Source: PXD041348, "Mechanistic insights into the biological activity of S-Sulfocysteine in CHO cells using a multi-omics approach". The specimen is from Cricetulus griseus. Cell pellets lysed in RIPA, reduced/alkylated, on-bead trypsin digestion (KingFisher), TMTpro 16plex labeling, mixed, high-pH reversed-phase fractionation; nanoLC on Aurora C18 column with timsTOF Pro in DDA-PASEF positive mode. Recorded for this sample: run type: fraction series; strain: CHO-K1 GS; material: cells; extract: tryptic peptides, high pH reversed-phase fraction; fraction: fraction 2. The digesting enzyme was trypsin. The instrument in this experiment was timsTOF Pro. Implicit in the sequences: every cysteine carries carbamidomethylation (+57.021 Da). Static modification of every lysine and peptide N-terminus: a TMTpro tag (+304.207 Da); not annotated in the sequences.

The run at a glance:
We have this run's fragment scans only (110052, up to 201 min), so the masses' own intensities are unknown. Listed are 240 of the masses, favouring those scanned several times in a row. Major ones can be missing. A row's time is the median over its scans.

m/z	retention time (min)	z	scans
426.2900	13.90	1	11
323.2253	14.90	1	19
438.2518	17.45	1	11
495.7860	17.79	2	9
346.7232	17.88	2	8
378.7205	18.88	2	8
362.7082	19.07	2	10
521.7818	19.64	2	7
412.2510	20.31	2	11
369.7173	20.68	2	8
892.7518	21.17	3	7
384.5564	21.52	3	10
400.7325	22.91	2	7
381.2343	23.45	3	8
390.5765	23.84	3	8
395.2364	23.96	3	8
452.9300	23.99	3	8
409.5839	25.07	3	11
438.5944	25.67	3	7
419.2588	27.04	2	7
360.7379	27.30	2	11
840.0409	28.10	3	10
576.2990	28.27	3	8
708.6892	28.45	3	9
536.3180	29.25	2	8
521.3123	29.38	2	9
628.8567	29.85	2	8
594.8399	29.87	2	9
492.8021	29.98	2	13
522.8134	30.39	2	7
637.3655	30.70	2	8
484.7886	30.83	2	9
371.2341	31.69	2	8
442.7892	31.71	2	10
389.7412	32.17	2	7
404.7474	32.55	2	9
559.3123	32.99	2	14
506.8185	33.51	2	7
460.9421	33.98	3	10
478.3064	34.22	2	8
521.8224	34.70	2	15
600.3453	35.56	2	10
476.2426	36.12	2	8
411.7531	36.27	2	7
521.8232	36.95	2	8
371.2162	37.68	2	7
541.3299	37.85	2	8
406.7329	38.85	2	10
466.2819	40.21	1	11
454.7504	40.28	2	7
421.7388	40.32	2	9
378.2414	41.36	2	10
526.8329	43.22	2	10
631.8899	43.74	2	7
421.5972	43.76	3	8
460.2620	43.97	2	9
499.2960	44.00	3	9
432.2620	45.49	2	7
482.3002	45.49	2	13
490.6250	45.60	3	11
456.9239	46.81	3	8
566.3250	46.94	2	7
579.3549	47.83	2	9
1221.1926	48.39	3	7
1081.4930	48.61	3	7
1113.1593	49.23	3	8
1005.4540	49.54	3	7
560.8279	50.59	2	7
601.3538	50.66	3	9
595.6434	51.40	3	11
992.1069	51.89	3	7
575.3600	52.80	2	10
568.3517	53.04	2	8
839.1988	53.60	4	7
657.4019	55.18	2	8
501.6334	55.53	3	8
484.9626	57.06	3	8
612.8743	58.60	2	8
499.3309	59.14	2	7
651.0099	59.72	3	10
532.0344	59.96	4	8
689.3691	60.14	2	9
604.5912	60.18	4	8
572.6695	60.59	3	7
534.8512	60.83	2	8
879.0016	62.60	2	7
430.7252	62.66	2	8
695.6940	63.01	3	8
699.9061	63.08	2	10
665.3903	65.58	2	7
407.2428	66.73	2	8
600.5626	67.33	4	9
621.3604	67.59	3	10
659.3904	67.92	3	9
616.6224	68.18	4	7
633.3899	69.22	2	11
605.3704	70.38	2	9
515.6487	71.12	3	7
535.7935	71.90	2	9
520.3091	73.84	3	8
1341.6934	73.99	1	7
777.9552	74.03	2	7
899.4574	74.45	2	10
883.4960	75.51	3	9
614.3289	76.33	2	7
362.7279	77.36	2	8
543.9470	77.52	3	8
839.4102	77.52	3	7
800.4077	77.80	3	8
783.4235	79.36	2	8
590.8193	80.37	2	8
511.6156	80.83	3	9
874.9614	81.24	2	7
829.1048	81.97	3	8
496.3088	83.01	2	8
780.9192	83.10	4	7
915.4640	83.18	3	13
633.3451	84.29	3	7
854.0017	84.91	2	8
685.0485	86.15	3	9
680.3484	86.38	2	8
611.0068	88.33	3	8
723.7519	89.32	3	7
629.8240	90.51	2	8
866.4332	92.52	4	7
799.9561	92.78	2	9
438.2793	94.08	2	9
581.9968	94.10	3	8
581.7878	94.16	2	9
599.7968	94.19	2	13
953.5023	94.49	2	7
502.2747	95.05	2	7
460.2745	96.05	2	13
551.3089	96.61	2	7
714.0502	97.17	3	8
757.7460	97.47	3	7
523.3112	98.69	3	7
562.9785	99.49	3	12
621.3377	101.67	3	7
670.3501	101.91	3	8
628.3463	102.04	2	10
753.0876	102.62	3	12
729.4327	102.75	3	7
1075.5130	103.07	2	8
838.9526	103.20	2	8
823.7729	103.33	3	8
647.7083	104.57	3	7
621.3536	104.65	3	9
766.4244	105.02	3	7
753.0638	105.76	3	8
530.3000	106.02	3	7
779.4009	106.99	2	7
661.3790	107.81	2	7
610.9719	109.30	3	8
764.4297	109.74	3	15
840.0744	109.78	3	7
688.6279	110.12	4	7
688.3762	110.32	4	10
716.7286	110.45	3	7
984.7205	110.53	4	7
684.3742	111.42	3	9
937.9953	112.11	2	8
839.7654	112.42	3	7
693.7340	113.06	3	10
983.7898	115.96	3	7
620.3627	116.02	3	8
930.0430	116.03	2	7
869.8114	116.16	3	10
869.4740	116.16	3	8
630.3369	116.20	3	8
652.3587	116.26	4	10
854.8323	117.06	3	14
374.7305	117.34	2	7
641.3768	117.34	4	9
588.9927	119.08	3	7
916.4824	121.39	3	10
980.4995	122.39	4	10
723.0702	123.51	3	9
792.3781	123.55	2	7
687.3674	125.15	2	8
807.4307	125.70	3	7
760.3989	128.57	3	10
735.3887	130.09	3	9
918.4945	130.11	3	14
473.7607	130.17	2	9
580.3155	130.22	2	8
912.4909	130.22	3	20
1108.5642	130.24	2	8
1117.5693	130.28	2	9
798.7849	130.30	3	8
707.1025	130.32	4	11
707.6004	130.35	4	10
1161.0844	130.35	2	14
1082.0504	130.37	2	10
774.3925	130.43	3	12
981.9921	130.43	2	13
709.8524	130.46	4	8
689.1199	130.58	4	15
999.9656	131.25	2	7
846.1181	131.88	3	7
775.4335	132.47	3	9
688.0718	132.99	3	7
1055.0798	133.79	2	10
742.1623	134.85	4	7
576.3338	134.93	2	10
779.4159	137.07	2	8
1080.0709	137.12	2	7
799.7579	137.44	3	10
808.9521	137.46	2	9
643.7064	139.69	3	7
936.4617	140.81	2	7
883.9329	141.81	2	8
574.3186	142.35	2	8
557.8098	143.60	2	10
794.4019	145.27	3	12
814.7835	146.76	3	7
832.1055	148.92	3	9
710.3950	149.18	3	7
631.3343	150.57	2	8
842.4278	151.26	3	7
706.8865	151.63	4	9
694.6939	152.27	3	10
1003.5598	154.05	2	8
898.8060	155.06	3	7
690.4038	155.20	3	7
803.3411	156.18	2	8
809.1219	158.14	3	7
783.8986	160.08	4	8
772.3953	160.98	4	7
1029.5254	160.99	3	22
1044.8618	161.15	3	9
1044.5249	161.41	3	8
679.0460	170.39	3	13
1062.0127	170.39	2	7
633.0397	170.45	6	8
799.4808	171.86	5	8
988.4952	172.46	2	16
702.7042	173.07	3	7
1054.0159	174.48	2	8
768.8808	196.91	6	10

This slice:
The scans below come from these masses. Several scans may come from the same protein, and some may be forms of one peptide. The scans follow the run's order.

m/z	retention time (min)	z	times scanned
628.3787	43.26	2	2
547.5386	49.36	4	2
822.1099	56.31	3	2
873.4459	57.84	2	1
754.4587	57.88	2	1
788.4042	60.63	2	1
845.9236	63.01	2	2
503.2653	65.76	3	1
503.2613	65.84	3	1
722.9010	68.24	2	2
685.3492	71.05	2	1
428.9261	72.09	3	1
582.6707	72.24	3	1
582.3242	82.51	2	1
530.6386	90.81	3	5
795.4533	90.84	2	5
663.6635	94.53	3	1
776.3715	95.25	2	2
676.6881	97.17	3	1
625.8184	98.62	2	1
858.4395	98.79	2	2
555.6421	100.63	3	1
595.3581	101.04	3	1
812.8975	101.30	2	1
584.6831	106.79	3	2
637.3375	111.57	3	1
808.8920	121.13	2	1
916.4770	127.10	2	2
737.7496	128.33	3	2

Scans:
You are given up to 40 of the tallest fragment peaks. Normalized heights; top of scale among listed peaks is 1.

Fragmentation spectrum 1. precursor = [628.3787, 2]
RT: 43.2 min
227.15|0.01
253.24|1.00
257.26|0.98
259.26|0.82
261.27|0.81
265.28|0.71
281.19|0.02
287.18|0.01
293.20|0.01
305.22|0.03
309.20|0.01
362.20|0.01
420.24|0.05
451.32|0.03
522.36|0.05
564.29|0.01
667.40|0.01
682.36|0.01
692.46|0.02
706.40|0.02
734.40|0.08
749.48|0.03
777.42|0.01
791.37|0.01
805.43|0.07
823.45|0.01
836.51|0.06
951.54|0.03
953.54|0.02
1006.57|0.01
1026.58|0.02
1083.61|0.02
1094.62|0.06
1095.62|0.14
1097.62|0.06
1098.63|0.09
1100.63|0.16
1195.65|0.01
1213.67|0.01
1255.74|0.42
Candidates:
#1 DSGAVAK, probability 0.60
#2 something unlisted, probability 0.40
From: Ubiquitin carboxyl-terminal hydrolase 8 (Usp8, G3H049), if the peptide is right
Ion assignments:
ion	m/z
b1	420.24
y1	451.32
y2	522.36
b3	564.29
y4	692.46
b5	734.40
y5	749.48
b6	805.43
y6	836.51
precursor	1255.74

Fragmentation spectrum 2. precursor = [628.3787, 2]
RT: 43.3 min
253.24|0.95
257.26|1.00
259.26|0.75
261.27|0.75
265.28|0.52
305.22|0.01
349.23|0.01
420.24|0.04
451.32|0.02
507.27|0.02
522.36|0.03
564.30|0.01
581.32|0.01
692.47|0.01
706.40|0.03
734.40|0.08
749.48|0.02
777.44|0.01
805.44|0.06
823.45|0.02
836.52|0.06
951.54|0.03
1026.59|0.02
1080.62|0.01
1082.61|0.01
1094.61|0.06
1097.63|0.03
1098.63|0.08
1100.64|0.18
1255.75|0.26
Candidates:
#1 DSGAVAK, probability 0.65
#2 something unlisted, probability 0.35
From: Ubiquitin carboxyl-terminal hydrolase 8 (Usp8, G3H049), if the peptide is right
Ion assignments:
ion	m/z
cleaved tag	305.22
b1	420.24
y1	451.32
b2	507.27
y2	522.36
b3	564.30
y4	692.47
a5	706.40
b5	734.40
y5	749.48
a6	777.44
b6	805.44
y6	836.52
precursor	1255.75

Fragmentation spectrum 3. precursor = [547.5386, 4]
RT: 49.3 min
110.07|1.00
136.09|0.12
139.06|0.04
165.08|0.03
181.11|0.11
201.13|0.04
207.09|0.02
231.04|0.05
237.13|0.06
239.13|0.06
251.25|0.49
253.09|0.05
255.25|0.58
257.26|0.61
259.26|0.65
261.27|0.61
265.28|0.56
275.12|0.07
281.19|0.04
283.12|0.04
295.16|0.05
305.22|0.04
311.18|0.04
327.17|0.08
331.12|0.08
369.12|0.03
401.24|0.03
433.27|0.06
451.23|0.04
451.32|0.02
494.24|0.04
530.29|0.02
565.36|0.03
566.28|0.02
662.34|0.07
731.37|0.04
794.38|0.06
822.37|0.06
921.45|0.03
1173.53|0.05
Candidates:
#1 QDNCVHDLQAHNK, probability 0.99
From: F-box-like/WD repeat-containing protein TBL1XR1 (Tbl1xr1, A0A9J7H7E9)
Ion assignments:
ion	m/z
immonium H	110.07
cleaved tag	305.22
b1	433.27
y1	451.32
internal HDLQ	494.24
b2-H2O	530.29
y2	565.36
b3	662.34
a4	794.38
b4	822.37
b5	921.45
b7	1173.53

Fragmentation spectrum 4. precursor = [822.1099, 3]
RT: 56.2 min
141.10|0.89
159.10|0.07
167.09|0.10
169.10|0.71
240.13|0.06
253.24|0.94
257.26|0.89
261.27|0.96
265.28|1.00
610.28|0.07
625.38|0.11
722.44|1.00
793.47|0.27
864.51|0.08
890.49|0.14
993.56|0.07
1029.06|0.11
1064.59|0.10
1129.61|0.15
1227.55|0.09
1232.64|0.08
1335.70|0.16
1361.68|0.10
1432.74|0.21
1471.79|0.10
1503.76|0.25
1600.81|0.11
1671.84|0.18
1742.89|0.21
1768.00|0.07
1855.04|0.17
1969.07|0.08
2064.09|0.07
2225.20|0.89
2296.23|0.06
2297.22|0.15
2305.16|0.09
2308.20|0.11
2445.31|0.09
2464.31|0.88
Candidates:
#1 QRGM(ox)IIEHEGDRPSSK, probability 0.60
#2 something unlisted, probability 0.40
From: Sodium/calcium exchanger 1 (Slc8a1, A0A8C2M014), if the peptide is right
Ion assignments:
ion	m/z
y3	625.38
y4	722.44
y6	993.56
b10	1471.79
b12	1742.89
precursor	2464.31

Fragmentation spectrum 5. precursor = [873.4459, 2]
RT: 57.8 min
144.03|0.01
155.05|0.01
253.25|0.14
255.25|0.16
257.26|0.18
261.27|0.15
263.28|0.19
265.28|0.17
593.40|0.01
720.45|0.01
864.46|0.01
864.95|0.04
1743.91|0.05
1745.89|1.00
Candidates:
#1 CQEMGDQAAK, probability 0.60
#2 something unlisted, probability 0.40
From: General transcription factor IIH subunit 4 (H671_1g3175, A0A061IKW4), if the peptide is right
Ion assignments:
ion	m/z
y3	593.40
precursor	1745.89

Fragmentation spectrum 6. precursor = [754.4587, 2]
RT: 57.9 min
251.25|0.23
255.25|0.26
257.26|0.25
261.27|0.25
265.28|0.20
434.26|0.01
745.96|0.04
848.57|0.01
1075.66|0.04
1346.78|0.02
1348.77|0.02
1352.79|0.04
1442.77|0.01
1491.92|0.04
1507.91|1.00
Candidates:
#1 EPEQLRK, probability 0.90
From: Heterogeneous nuclear ribonucleoprotein A1 (Hnrnpa1, A0A8C2M0H3)
Ion assignments:
ion	m/z
b1	434.26
y4	848.57
precursor	1507.91

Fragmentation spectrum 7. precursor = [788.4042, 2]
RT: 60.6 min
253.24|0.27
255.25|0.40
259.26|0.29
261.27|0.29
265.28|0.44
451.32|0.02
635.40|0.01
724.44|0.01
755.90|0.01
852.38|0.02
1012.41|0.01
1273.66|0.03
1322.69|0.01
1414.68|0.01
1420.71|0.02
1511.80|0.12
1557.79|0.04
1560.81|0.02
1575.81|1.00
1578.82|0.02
Candidates:
#1 GNCTDCIK, probability 0.65
#2 something unlisted, probability 0.35
From: Mitochondrial import receptor subunit TOM34 (Tomm34, A0A3L7HDR5), if the peptide is right
Ion assignments:
ion	m/z
y1	451.32
y3	724.44
b5	852.38
b6	1012.41
precursor	1575.81

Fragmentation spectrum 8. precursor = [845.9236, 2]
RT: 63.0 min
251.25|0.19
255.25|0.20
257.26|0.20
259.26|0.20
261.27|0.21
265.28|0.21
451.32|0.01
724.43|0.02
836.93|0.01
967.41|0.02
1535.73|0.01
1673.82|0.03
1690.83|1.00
Candidates:
#1 DGNCTDCIK, probability 0.90
From: Mitochondrial import receptor subunit TOM34 (Tomm34, A0A3L7HDR5)
Ion assignments:
ion	m/z
y1	451.32
y3	724.43
precursor-H2O++	836.93
b6	967.41
precursor	1690.83

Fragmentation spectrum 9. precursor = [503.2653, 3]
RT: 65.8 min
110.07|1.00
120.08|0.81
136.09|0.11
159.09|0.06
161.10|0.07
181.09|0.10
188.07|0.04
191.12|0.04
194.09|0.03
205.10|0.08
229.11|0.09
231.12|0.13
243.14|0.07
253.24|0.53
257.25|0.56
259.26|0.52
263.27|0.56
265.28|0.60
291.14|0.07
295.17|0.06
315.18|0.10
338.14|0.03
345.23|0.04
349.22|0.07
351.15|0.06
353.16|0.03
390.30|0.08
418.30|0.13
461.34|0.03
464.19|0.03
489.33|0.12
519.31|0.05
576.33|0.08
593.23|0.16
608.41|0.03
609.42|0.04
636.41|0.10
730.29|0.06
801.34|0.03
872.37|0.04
Candidates:
#1 LAFAAHECER, probability 0.90
From: General transcription factor IIH subunit 4 (H671_1g3175, A0A061IKW4)
Ion assignments:
ion	m/z
immonium H	110.07
immonium F	120.08
internal AHE	338.14
a1	390.30
b1	418.30
a2	461.34
y3	464.19
b2	489.33
y4	593.23
a3	608.41
b3	636.41
y5	730.29
y6	801.34
y7	872.37

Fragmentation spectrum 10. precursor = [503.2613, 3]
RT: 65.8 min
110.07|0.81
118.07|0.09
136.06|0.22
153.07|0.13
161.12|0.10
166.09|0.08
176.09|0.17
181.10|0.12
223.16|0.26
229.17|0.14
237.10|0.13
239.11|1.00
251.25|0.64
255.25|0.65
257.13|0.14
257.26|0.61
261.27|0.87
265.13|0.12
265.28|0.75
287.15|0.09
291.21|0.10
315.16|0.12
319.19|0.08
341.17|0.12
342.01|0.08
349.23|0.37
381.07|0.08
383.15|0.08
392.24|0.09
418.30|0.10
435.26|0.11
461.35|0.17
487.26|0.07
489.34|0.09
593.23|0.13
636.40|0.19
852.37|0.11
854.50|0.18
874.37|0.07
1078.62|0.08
The same precursor as scan 9 and at about the same time. The peaks in common include that scan's b1, b2, b3 and y4.
Candidates:
#1 LAFAAHECER, probability 0.90
From: General transcription factor IIH subunit 4 (H671_1g3175, A0A061IKW4)
Ion assignments:
ion	m/z
immonium H	110.07
b1	418.30
a2	461.35
b2	489.34
y4	593.23
b3	636.40

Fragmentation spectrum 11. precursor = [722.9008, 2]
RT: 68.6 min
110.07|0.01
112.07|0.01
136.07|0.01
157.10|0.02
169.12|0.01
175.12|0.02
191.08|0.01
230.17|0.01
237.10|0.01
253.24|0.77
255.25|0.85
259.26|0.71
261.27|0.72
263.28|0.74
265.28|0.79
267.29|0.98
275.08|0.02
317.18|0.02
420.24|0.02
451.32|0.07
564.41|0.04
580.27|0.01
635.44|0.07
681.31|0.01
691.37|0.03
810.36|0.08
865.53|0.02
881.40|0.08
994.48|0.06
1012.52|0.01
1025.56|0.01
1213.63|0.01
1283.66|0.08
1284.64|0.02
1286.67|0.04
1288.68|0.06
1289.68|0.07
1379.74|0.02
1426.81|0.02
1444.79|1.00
Candidates:
#1 DCTEALK, probability 0.90
From: Mitochondrial import receptor subunit TOM34 (Tomm34, A0A3L7HDR5)
Ion assignments:
ion	m/z
b1	420.24
y1	451.32
y2	564.41
b2	580.27
y3	635.44
b3	681.31
b4	810.36
y5	865.53
b5	881.40
b6	994.48
y6	1025.56
precursor	1444.79

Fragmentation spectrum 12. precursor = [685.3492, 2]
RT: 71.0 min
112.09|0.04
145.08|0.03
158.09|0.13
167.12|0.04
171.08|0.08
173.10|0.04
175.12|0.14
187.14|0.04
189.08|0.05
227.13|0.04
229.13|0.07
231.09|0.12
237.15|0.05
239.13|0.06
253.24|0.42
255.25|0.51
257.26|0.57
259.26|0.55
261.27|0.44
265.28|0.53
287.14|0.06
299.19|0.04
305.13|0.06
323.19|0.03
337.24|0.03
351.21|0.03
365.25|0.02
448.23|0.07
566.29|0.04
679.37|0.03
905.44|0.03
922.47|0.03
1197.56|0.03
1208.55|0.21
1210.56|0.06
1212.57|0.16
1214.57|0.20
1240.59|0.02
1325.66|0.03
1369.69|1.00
Candidates:
#1 CTLQDCLR, probability 0.90
From: Ubiquitin carboxyl-terminal hydrolase 8 (Usp8, G3H049)
Ion assignments:
ion	m/z
y1-NH3	158.09
y1	175.12
y3	448.23
b2	566.29
b3	679.37
y7	905.44
b5	922.47
precursor	1369.69

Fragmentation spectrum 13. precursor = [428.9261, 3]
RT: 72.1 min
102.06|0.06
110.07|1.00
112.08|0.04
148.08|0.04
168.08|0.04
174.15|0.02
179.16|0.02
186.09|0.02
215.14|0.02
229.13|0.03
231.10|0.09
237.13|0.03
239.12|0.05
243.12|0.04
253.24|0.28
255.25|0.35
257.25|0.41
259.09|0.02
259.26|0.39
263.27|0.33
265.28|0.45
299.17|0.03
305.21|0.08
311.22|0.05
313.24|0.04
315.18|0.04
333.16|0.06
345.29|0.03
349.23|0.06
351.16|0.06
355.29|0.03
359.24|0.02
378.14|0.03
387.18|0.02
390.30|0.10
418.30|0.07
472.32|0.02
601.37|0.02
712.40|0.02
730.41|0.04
Candidates:
#1 IHEEIALR, probability 0.98
From: Ubiquitin carboxyl-terminal hydrolase 8 (Usp8, G3H049)
Ion assignments:
ion	m/z
immonium E	102.06
immonium H	110.07
y3	359.24
a1	390.30
b1	418.30
y4	472.32
y5	601.37
y6-H2O	712.40
y6	730.41

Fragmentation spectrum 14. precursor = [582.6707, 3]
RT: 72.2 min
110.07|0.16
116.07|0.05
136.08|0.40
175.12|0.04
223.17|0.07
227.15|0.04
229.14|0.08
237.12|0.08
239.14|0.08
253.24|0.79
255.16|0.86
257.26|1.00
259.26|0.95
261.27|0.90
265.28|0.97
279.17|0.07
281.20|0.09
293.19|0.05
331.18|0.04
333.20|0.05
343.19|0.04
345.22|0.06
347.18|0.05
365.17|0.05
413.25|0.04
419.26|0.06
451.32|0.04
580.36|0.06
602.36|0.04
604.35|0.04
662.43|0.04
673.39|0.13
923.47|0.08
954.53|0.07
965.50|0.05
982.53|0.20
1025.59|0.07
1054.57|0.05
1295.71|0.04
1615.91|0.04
Candidates:
#1 RASAYEALEK, probability 0.90
From: Mitochondrial import receptor subunit TOM34 (Tomm34, A0A3L7HDR5)
Ion assignments:
ion	m/z
immonium Y	136.08
y1	451.32
y2	580.36
b3-NH3	602.36
b4-NH3	673.39
b6-NH3	965.50
b6	982.53
b9	1295.71

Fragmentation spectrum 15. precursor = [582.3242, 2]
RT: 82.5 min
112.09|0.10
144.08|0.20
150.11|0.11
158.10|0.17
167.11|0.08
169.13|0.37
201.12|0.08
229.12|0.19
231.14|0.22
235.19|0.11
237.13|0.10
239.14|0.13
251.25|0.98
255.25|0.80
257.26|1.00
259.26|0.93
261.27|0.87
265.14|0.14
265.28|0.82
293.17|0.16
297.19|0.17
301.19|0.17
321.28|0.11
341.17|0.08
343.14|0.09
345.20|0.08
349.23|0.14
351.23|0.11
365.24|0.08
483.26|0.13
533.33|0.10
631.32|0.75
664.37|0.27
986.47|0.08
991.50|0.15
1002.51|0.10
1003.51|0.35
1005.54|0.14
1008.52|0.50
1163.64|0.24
Candidates: unidentified

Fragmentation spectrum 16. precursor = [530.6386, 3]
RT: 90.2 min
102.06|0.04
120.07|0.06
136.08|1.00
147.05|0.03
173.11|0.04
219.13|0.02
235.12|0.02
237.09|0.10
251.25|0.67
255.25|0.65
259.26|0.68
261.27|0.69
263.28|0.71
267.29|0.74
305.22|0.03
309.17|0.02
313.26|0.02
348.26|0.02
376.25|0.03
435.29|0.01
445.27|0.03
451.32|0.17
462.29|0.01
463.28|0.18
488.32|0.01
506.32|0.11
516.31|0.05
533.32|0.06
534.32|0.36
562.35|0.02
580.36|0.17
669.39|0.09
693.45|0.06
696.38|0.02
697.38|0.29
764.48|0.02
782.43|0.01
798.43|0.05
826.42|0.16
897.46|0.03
Compared with scan 14, the neutral mass is about 156.10 Da lighter. Recurring here: scan 14's y1 and y2. Shifted by that mass: that scan's b6 to 826.42 (b5 here).
Candidates:
#1 ASAYEALEK, probability 0.99
From: Mitochondrial import receptor subunit TOM34 (Tomm34, A0A3L7HDR5)
Ion assignments:
ion	m/z
immonium E	102.06
immonium Y	136.08
cleaved tag	305.22
a1	348.26
b1	376.25
b2-H2O	445.27
y1	451.32
b2	463.28
a3	506.32
b3-H2O	516.31
b3	534.32
y2-H2O	562.35
y2	580.36
a4	669.39
y3	693.45
b4	697.38
y4	764.48
a5	798.43
b5	826.42
b6	897.46

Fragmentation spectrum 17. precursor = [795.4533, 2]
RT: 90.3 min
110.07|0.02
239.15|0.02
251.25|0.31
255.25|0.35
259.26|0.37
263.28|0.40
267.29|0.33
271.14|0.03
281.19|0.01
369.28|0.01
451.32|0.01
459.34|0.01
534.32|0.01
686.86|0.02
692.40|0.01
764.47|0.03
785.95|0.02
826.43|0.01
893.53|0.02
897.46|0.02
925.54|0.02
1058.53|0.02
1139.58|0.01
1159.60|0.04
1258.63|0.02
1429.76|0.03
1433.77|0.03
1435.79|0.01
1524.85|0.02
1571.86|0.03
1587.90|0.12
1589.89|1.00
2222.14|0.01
Same neutral mass as scan 16, in a different charge state and at about the same time. Shared peaks include scan 16's b3, b5, b6, y1 and y4.
Candidates:
#1 ASAYEALEK, probability 0.90
From: Mitochondrial import receptor subunit TOM34 (Tomm34, A0A3L7HDR5)
Ion assignments:
ion	m/z
y1	451.32
b3	534.32
y4	764.47
b5	826.43
y5	893.53
b6	897.46
b8	1139.58
precursor	1589.89

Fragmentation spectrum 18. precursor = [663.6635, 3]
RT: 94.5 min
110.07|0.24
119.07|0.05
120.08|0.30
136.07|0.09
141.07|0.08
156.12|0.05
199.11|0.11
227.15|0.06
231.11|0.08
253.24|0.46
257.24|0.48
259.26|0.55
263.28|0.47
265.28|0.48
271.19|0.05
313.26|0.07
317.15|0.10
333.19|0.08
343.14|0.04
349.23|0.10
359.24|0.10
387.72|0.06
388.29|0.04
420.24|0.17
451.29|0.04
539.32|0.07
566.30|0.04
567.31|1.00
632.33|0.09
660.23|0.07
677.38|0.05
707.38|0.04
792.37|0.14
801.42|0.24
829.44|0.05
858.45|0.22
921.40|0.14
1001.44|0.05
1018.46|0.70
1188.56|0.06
Candidates:
#1 DFPHGIPECGTDALR, probability 0.99
From: General transcription factor IIH subunit 4 (H671_1g3175, A0A061IKW4)
Ion assignments:
ion	m/z
immonium H	110.07
immonium F	120.08
y3	359.24
b1	420.24
a2	539.32
b2	567.31
y6	632.33
internal PECGTD	660.23
y7	792.37
b4	801.42
b5	858.45
y8	921.40
y9-NH3	1001.44
y9	1018.46
y11	1188.56

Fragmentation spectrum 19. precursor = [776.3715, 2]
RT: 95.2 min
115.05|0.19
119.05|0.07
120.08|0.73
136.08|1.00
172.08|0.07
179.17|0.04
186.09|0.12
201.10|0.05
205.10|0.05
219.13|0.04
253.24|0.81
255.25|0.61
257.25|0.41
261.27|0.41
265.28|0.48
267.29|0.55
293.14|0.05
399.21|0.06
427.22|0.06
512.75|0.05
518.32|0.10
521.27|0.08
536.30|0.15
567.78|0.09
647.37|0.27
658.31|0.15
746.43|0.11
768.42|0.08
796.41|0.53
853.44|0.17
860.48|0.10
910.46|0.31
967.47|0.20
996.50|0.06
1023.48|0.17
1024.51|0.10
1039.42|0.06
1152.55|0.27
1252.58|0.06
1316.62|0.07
Candidates:
#1 SSGPYGGGGQYFA, probability 0.99
From: Heterogeneous nuclear ribonucleoprotein A1 (Hnrnpa1, A0A8C2M0H3)
Ion assignments:
ion	m/z
immonium F	120.08
immonium Y	136.08
b3	536.30
a5	768.42
b5	796.41
b6	853.44
b7	910.46
b8	967.47
a9	996.50
b9	1024.51
b10	1152.55

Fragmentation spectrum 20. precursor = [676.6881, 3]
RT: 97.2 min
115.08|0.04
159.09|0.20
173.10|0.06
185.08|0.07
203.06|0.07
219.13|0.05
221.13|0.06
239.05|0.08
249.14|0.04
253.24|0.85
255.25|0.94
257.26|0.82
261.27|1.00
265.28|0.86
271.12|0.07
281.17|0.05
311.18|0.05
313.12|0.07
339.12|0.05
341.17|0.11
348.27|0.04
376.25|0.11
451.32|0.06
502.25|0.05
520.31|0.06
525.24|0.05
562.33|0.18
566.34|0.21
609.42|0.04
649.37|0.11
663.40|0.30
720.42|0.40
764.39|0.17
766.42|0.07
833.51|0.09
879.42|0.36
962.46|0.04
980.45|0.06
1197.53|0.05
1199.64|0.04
Candidates:
#1 AWSDDTSQLGPDK, probability 0.99
From: General transcription factor IIH subunit 4 (H671_1g3175, A0A061IKW4)
Ion assignments:
ion	m/z
immonium W	159.09
b1	376.25
y1	451.32
b2	562.33
y2	566.34
b3	649.37
y3	663.40
y4	720.42
b4	764.39
y5	833.51
b5	879.42
b6-H2O	962.46
b6	980.45

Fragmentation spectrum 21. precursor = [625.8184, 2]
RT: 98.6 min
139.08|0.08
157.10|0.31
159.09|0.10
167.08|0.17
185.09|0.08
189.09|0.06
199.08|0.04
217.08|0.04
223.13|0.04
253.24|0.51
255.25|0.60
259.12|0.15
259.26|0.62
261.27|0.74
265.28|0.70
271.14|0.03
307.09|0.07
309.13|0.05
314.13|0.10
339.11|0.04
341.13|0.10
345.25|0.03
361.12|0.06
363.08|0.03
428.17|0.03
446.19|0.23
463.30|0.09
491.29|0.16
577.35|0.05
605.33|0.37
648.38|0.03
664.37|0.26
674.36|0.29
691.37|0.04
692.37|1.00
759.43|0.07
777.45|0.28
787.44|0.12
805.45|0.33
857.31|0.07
Candidates:
#1 WNSLPSEN, probability 0.95
From: Mitochondrial import receptor subunit TOM34 (Tomm34, A0A3L7HDR5)
Ion assignments:
ion	m/z
immonium W	159.09
y4-H2O	428.17
y4	446.19
a1	463.30
b1	491.29
b2	605.33
a3	664.37
b3-H2O	674.36
b3	692.37
a4	777.45
b4-H2O	787.44
b4	805.45

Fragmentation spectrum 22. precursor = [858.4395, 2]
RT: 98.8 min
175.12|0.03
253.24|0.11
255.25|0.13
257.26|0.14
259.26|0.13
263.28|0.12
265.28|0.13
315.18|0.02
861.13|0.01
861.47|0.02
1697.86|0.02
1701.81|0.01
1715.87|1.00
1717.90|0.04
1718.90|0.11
Candidates:
#1 GGLSFETTDESLR, probability 0.60
#2 something unlisted, probability 0.40
From: Heterogeneous nuclear ribonucleoprotein A1 (Hnrnpa1, A0A8C2M0H3), if the peptide is right
Ion assignments:
ion	m/z
y1	175.12
precursor	1715.87

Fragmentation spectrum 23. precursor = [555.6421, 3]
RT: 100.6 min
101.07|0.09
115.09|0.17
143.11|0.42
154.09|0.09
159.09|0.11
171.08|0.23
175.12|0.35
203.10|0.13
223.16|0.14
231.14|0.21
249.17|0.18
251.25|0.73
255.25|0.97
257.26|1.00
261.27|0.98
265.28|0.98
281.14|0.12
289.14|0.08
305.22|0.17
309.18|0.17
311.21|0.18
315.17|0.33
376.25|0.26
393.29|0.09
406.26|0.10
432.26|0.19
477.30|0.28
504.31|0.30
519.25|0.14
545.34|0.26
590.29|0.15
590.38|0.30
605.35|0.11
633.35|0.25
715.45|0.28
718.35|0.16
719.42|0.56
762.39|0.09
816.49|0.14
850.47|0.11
Candidates:
#1 AQEESTGLLSGLR, probability 0.99
From: General transcription factor IIH subunit 4 (H671_1g3175, A0A061IKW4)
Ion assignments:
ion	m/z
y1	175.12
b1	376.25
y4	432.26
b2	504.31
y5	545.34
a3	605.35
b3	633.35
y7	715.45
b4	762.39
y8	816.49

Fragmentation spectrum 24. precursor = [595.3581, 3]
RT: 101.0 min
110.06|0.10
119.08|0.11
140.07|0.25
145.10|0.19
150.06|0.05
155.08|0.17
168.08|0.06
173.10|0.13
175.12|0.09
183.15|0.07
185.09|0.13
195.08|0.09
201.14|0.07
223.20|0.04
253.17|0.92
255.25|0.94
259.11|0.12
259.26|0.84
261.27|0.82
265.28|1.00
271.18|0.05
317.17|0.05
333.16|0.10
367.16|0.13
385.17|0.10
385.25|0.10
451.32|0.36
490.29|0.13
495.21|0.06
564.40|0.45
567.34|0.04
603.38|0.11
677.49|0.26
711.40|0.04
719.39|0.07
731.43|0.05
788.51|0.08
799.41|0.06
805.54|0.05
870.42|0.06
Candidates: not identified

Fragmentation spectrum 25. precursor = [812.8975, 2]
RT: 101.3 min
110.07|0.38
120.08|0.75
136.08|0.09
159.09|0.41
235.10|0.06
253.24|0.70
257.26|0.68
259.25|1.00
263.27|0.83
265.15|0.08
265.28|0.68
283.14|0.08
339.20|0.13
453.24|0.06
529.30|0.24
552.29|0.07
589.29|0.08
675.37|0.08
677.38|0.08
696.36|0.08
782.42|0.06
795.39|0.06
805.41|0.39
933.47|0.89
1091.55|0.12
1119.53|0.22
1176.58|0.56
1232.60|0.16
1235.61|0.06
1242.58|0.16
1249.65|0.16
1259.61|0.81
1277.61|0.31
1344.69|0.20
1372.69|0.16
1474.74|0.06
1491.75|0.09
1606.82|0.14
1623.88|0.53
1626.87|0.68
Candidates:
#1 SHFEQWGTLTD, probability 0.99
From: Heterogeneous nuclear ribonucleoprotein A1 (Hnrnpa1, A0A8C2M0H3)
Ion assignments:
ion	m/z
immonium H	110.07
immonium F	120.08
immonium W	159.09
y2	235.10
b2	529.30
b4	805.41
b5	933.47
b7	1176.58
b8-H2O	1259.61
b8	1277.61
b9-H2O	1372.69
b10-NH3	1474.74
b10	1491.75

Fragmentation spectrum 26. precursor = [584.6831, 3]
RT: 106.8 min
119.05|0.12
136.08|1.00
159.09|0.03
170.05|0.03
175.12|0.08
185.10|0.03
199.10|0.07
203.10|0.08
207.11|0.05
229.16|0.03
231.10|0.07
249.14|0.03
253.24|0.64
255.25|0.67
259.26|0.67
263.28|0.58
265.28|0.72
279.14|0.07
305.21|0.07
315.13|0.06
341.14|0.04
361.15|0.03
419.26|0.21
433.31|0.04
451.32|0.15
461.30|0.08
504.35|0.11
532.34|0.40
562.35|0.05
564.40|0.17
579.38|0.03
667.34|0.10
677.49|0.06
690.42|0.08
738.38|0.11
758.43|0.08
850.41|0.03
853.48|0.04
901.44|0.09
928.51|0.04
Candidates:
#1 NIPESTEILK, probability 0.99
From: Proteasome assembly chaperone 1 (Psmg1, G3I054)
Ion assignments:
ion	m/z
b1	419.26
y1-H2O	433.31
y1	451.32
a2	504.35
b2	532.34
y2	564.40
y3	677.49
b4	758.43
b6-H2O	928.51
Likely interfering peptide: GVTQYYAYVTER [z=3] - y1 175.12, b3 562.35, y5 667.34, y6 738.38, b5 853.48, y7 901.44

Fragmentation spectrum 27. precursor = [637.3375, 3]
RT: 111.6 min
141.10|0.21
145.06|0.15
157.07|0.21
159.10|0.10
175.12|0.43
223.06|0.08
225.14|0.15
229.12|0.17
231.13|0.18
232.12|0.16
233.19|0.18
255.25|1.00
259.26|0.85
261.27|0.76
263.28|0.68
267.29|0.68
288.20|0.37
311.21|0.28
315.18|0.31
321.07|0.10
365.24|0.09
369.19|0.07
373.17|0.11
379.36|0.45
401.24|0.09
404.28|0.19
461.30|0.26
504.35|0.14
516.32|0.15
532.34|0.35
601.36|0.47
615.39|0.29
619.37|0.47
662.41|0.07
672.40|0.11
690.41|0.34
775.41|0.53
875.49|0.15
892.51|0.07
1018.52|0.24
Candidates:
#1 VGASASDGSVCVLDLR, probability 0.99
From: F-box-like/WD repeat-containing protein TBL1XR1 (Tbl1xr1, A0A9J7H7E9)
Ion assignments:
ion	m/z
y1	175.12
y2	288.20
b1	404.28
b2	461.30
a3	504.35
y4	516.32
b3	532.34
b4-H2O	601.36
y5	615.39
b4	619.37
b5-H2O	672.40
b5	690.41
y6	775.41
y9	1018.52

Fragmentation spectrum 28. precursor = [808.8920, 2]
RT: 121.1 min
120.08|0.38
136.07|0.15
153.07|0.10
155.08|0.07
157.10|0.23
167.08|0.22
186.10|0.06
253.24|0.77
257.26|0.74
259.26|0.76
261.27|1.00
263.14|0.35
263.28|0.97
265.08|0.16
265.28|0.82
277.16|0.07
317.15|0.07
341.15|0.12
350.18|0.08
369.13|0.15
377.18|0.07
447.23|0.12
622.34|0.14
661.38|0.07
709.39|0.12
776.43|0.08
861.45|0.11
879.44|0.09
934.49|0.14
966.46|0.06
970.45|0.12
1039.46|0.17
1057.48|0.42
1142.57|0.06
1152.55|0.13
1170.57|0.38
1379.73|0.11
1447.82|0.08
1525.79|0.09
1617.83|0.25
Candidates:
#1 TSESTCSLPSPF, probability 0.90
From: Proteasome assembly chaperone 1 (Psmg1, G3I054)
Ion assignments:
ion	m/z
immonium F	120.08
y2	263.14
y4	447.23
b3	622.34
b6	970.45
b7-H2O	1039.46
b7	1057.48
a8	1142.57
b8-H2O	1152.55
b8	1170.57

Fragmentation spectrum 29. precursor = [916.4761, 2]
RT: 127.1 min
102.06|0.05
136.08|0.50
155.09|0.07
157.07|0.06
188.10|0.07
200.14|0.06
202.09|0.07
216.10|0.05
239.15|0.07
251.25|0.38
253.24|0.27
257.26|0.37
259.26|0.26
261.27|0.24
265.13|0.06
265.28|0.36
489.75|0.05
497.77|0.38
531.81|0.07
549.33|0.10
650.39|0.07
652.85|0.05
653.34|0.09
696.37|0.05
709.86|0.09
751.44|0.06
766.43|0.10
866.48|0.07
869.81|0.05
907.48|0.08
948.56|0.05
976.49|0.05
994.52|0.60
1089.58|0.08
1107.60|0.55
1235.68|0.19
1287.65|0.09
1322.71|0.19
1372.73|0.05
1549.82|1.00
Candidates:
#1 LMTTNEIQSNIYT, probability 0.99
From: Proteasome assembly chaperone 1 (Psmg1, G3I054)
Ion assignments:
ion	m/z
y1-H2O	102.06
immonium Y	136.08
internal TN-CO	188.10
internal TN	216.10
b2	549.33
b3	650.39
b4	751.44
precursor-H2O++	907.48
b6-H2O	976.49
b6	994.52
b7-H2O	1089.58
b7	1107.60
b8	1235.68
b9	1322.71
b11	1549.82

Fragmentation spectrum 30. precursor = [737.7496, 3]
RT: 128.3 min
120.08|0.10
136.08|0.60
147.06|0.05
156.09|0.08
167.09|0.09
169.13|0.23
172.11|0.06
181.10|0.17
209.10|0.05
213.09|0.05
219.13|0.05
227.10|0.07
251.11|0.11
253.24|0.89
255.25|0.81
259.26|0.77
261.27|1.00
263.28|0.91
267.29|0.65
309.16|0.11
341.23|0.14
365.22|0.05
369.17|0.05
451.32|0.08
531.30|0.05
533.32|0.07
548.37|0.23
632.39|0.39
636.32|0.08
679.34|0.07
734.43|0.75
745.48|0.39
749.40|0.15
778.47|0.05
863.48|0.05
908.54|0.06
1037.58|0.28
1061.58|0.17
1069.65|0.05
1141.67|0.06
Candidates:
#1 EVVLYEIPTEPGEK, probability 0.99
From: General transcription factor IIH subunit 4 (H671_1g3175, A0A061IKW4)
Ion assignments:
ion	m/z
immonium Y	136.08
y1	451.32
y7++	531.30
b2	533.32
b3	632.39
y4	734.43
b4	745.48
y5	863.48
b5	908.54
b6	1037.58
y7	1061.58

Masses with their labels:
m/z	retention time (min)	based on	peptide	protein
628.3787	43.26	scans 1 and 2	DSGAVAK (uncertain)	Usp8, if the peptide is right
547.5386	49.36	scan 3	QDNCVHDLQAHNK	Tbl1xr1
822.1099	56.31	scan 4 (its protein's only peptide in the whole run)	QRGM(ox)IIEHEGDRPSSK (uncertain)	Slc8a1, if the peptide is right (rests on one peptide)
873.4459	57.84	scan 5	CQEMGDQAAK (uncertain)	General transcription factor IIH subunit 4 (A0A061IKW4), if the peptide is right
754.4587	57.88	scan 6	EPEQLRK	Hnrnpa1
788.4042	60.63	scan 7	GNCTDCIK (uncertain)	Tomm34, if the peptide is right
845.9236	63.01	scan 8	DGNCTDCIK	Tomm34
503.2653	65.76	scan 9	LAFAAHECER	General transcription factor IIH subunit 4 (A0A061IKW4)
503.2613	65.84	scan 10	LAFAAHECER	General transcription factor IIH subunit 4 (A0A061IKW4)
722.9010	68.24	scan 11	DCTEALK	Tomm34
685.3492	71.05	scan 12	CTLQDCLR	Usp8
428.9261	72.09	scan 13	IHEEIALR	Usp8
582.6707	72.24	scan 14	RASAYEALEK	Tomm34
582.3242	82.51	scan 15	unknown	-
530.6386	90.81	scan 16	ASAYEALEK	Tomm34
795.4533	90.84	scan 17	ASAYEALEK	Tomm34
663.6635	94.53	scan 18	DFPHGIPECGTDALR	General transcription factor IIH subunit 4 (A0A061IKW4)
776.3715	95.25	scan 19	SSGPYGGGGQYFA	Hnrnpa1
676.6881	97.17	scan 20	AWSDDTSQLGPDK	General transcription factor IIH subunit 4 (A0A061IKW4)
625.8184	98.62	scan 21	WNSLPSEN	Tomm34
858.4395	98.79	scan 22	GGLSFETTDESLR (uncertain)	Hnrnpa1, if the peptide is right
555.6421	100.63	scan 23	AQEESTGLLSGLR	General transcription factor IIH subunit 4 (A0A061IKW4)
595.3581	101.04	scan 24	unknown	-
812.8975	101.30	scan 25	SHFEQWGTLTD	Hnrnpa1
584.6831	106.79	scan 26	NIPESTEILK	Psmg1
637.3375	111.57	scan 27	VGASASDGSVCVLDLR	Tbl1xr1
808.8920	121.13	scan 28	TSESTCSLPSPF	Psmg1
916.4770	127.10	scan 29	LMTTNEIQSNIYT	Psmg1
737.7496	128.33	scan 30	EVVLYEIPTEPGEK	General transcription factor IIH subunit 4 (A0A061IKW4)

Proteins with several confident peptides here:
- Scans 3 and 27: 2 peptides of F-box-like/WD repeat-containing protein TBL1XR1 (Tbl1xr1, A0A9J7H7E9). These scans cover residues 388-400 and 506-521 of its 522 residues.
- Scans 6, 19 and 25: 3 peptides of Heterogeneous nuclear ribonucleoprotein A1 (Hnrnpa1, A0A8C2M0H3). These scans cover residues 9-15, 32-42 and 338-350 of its 373 residues. Scan 22 may belong here too.
- Scans 8, 11, 14, 16, 17 and 21: 5 peptides of Mitochondrial import receptor subunit TOM34 (Tomm34, A0A3L7HDR5). These scans cover residues 64-72, 91-100, 158-165 and 247-253 of its 307 residues. Scan 7 may belong here too.
- Scans 9, 10, 18, 20, 23 and 30: 5 peptides of General transcription factor IIH subunit 4 (H671_1g3175, A0A061IKW4). These scans cover residues 100-112, 146-158, 481-494, 1107-1121 and 1188-1197 of its 1461 residues. Scan 5 may belong here too.
- Scans 12 and 13: 2 peptides of Ubiquitin carboxyl-terminal hydrolase 8 (Usp8, G3H049). These scans cover residues 459-466 and 919-926 of its 1075 residues. Scans 1 and 2 may belong here too.
- Scans 26, 28 and 29: 3 peptides of Proteasome assembly chaperone 1 (Psmg1, G3I054). These scans cover residues 178-189, 266-275 and 277-289 of its 289 residues.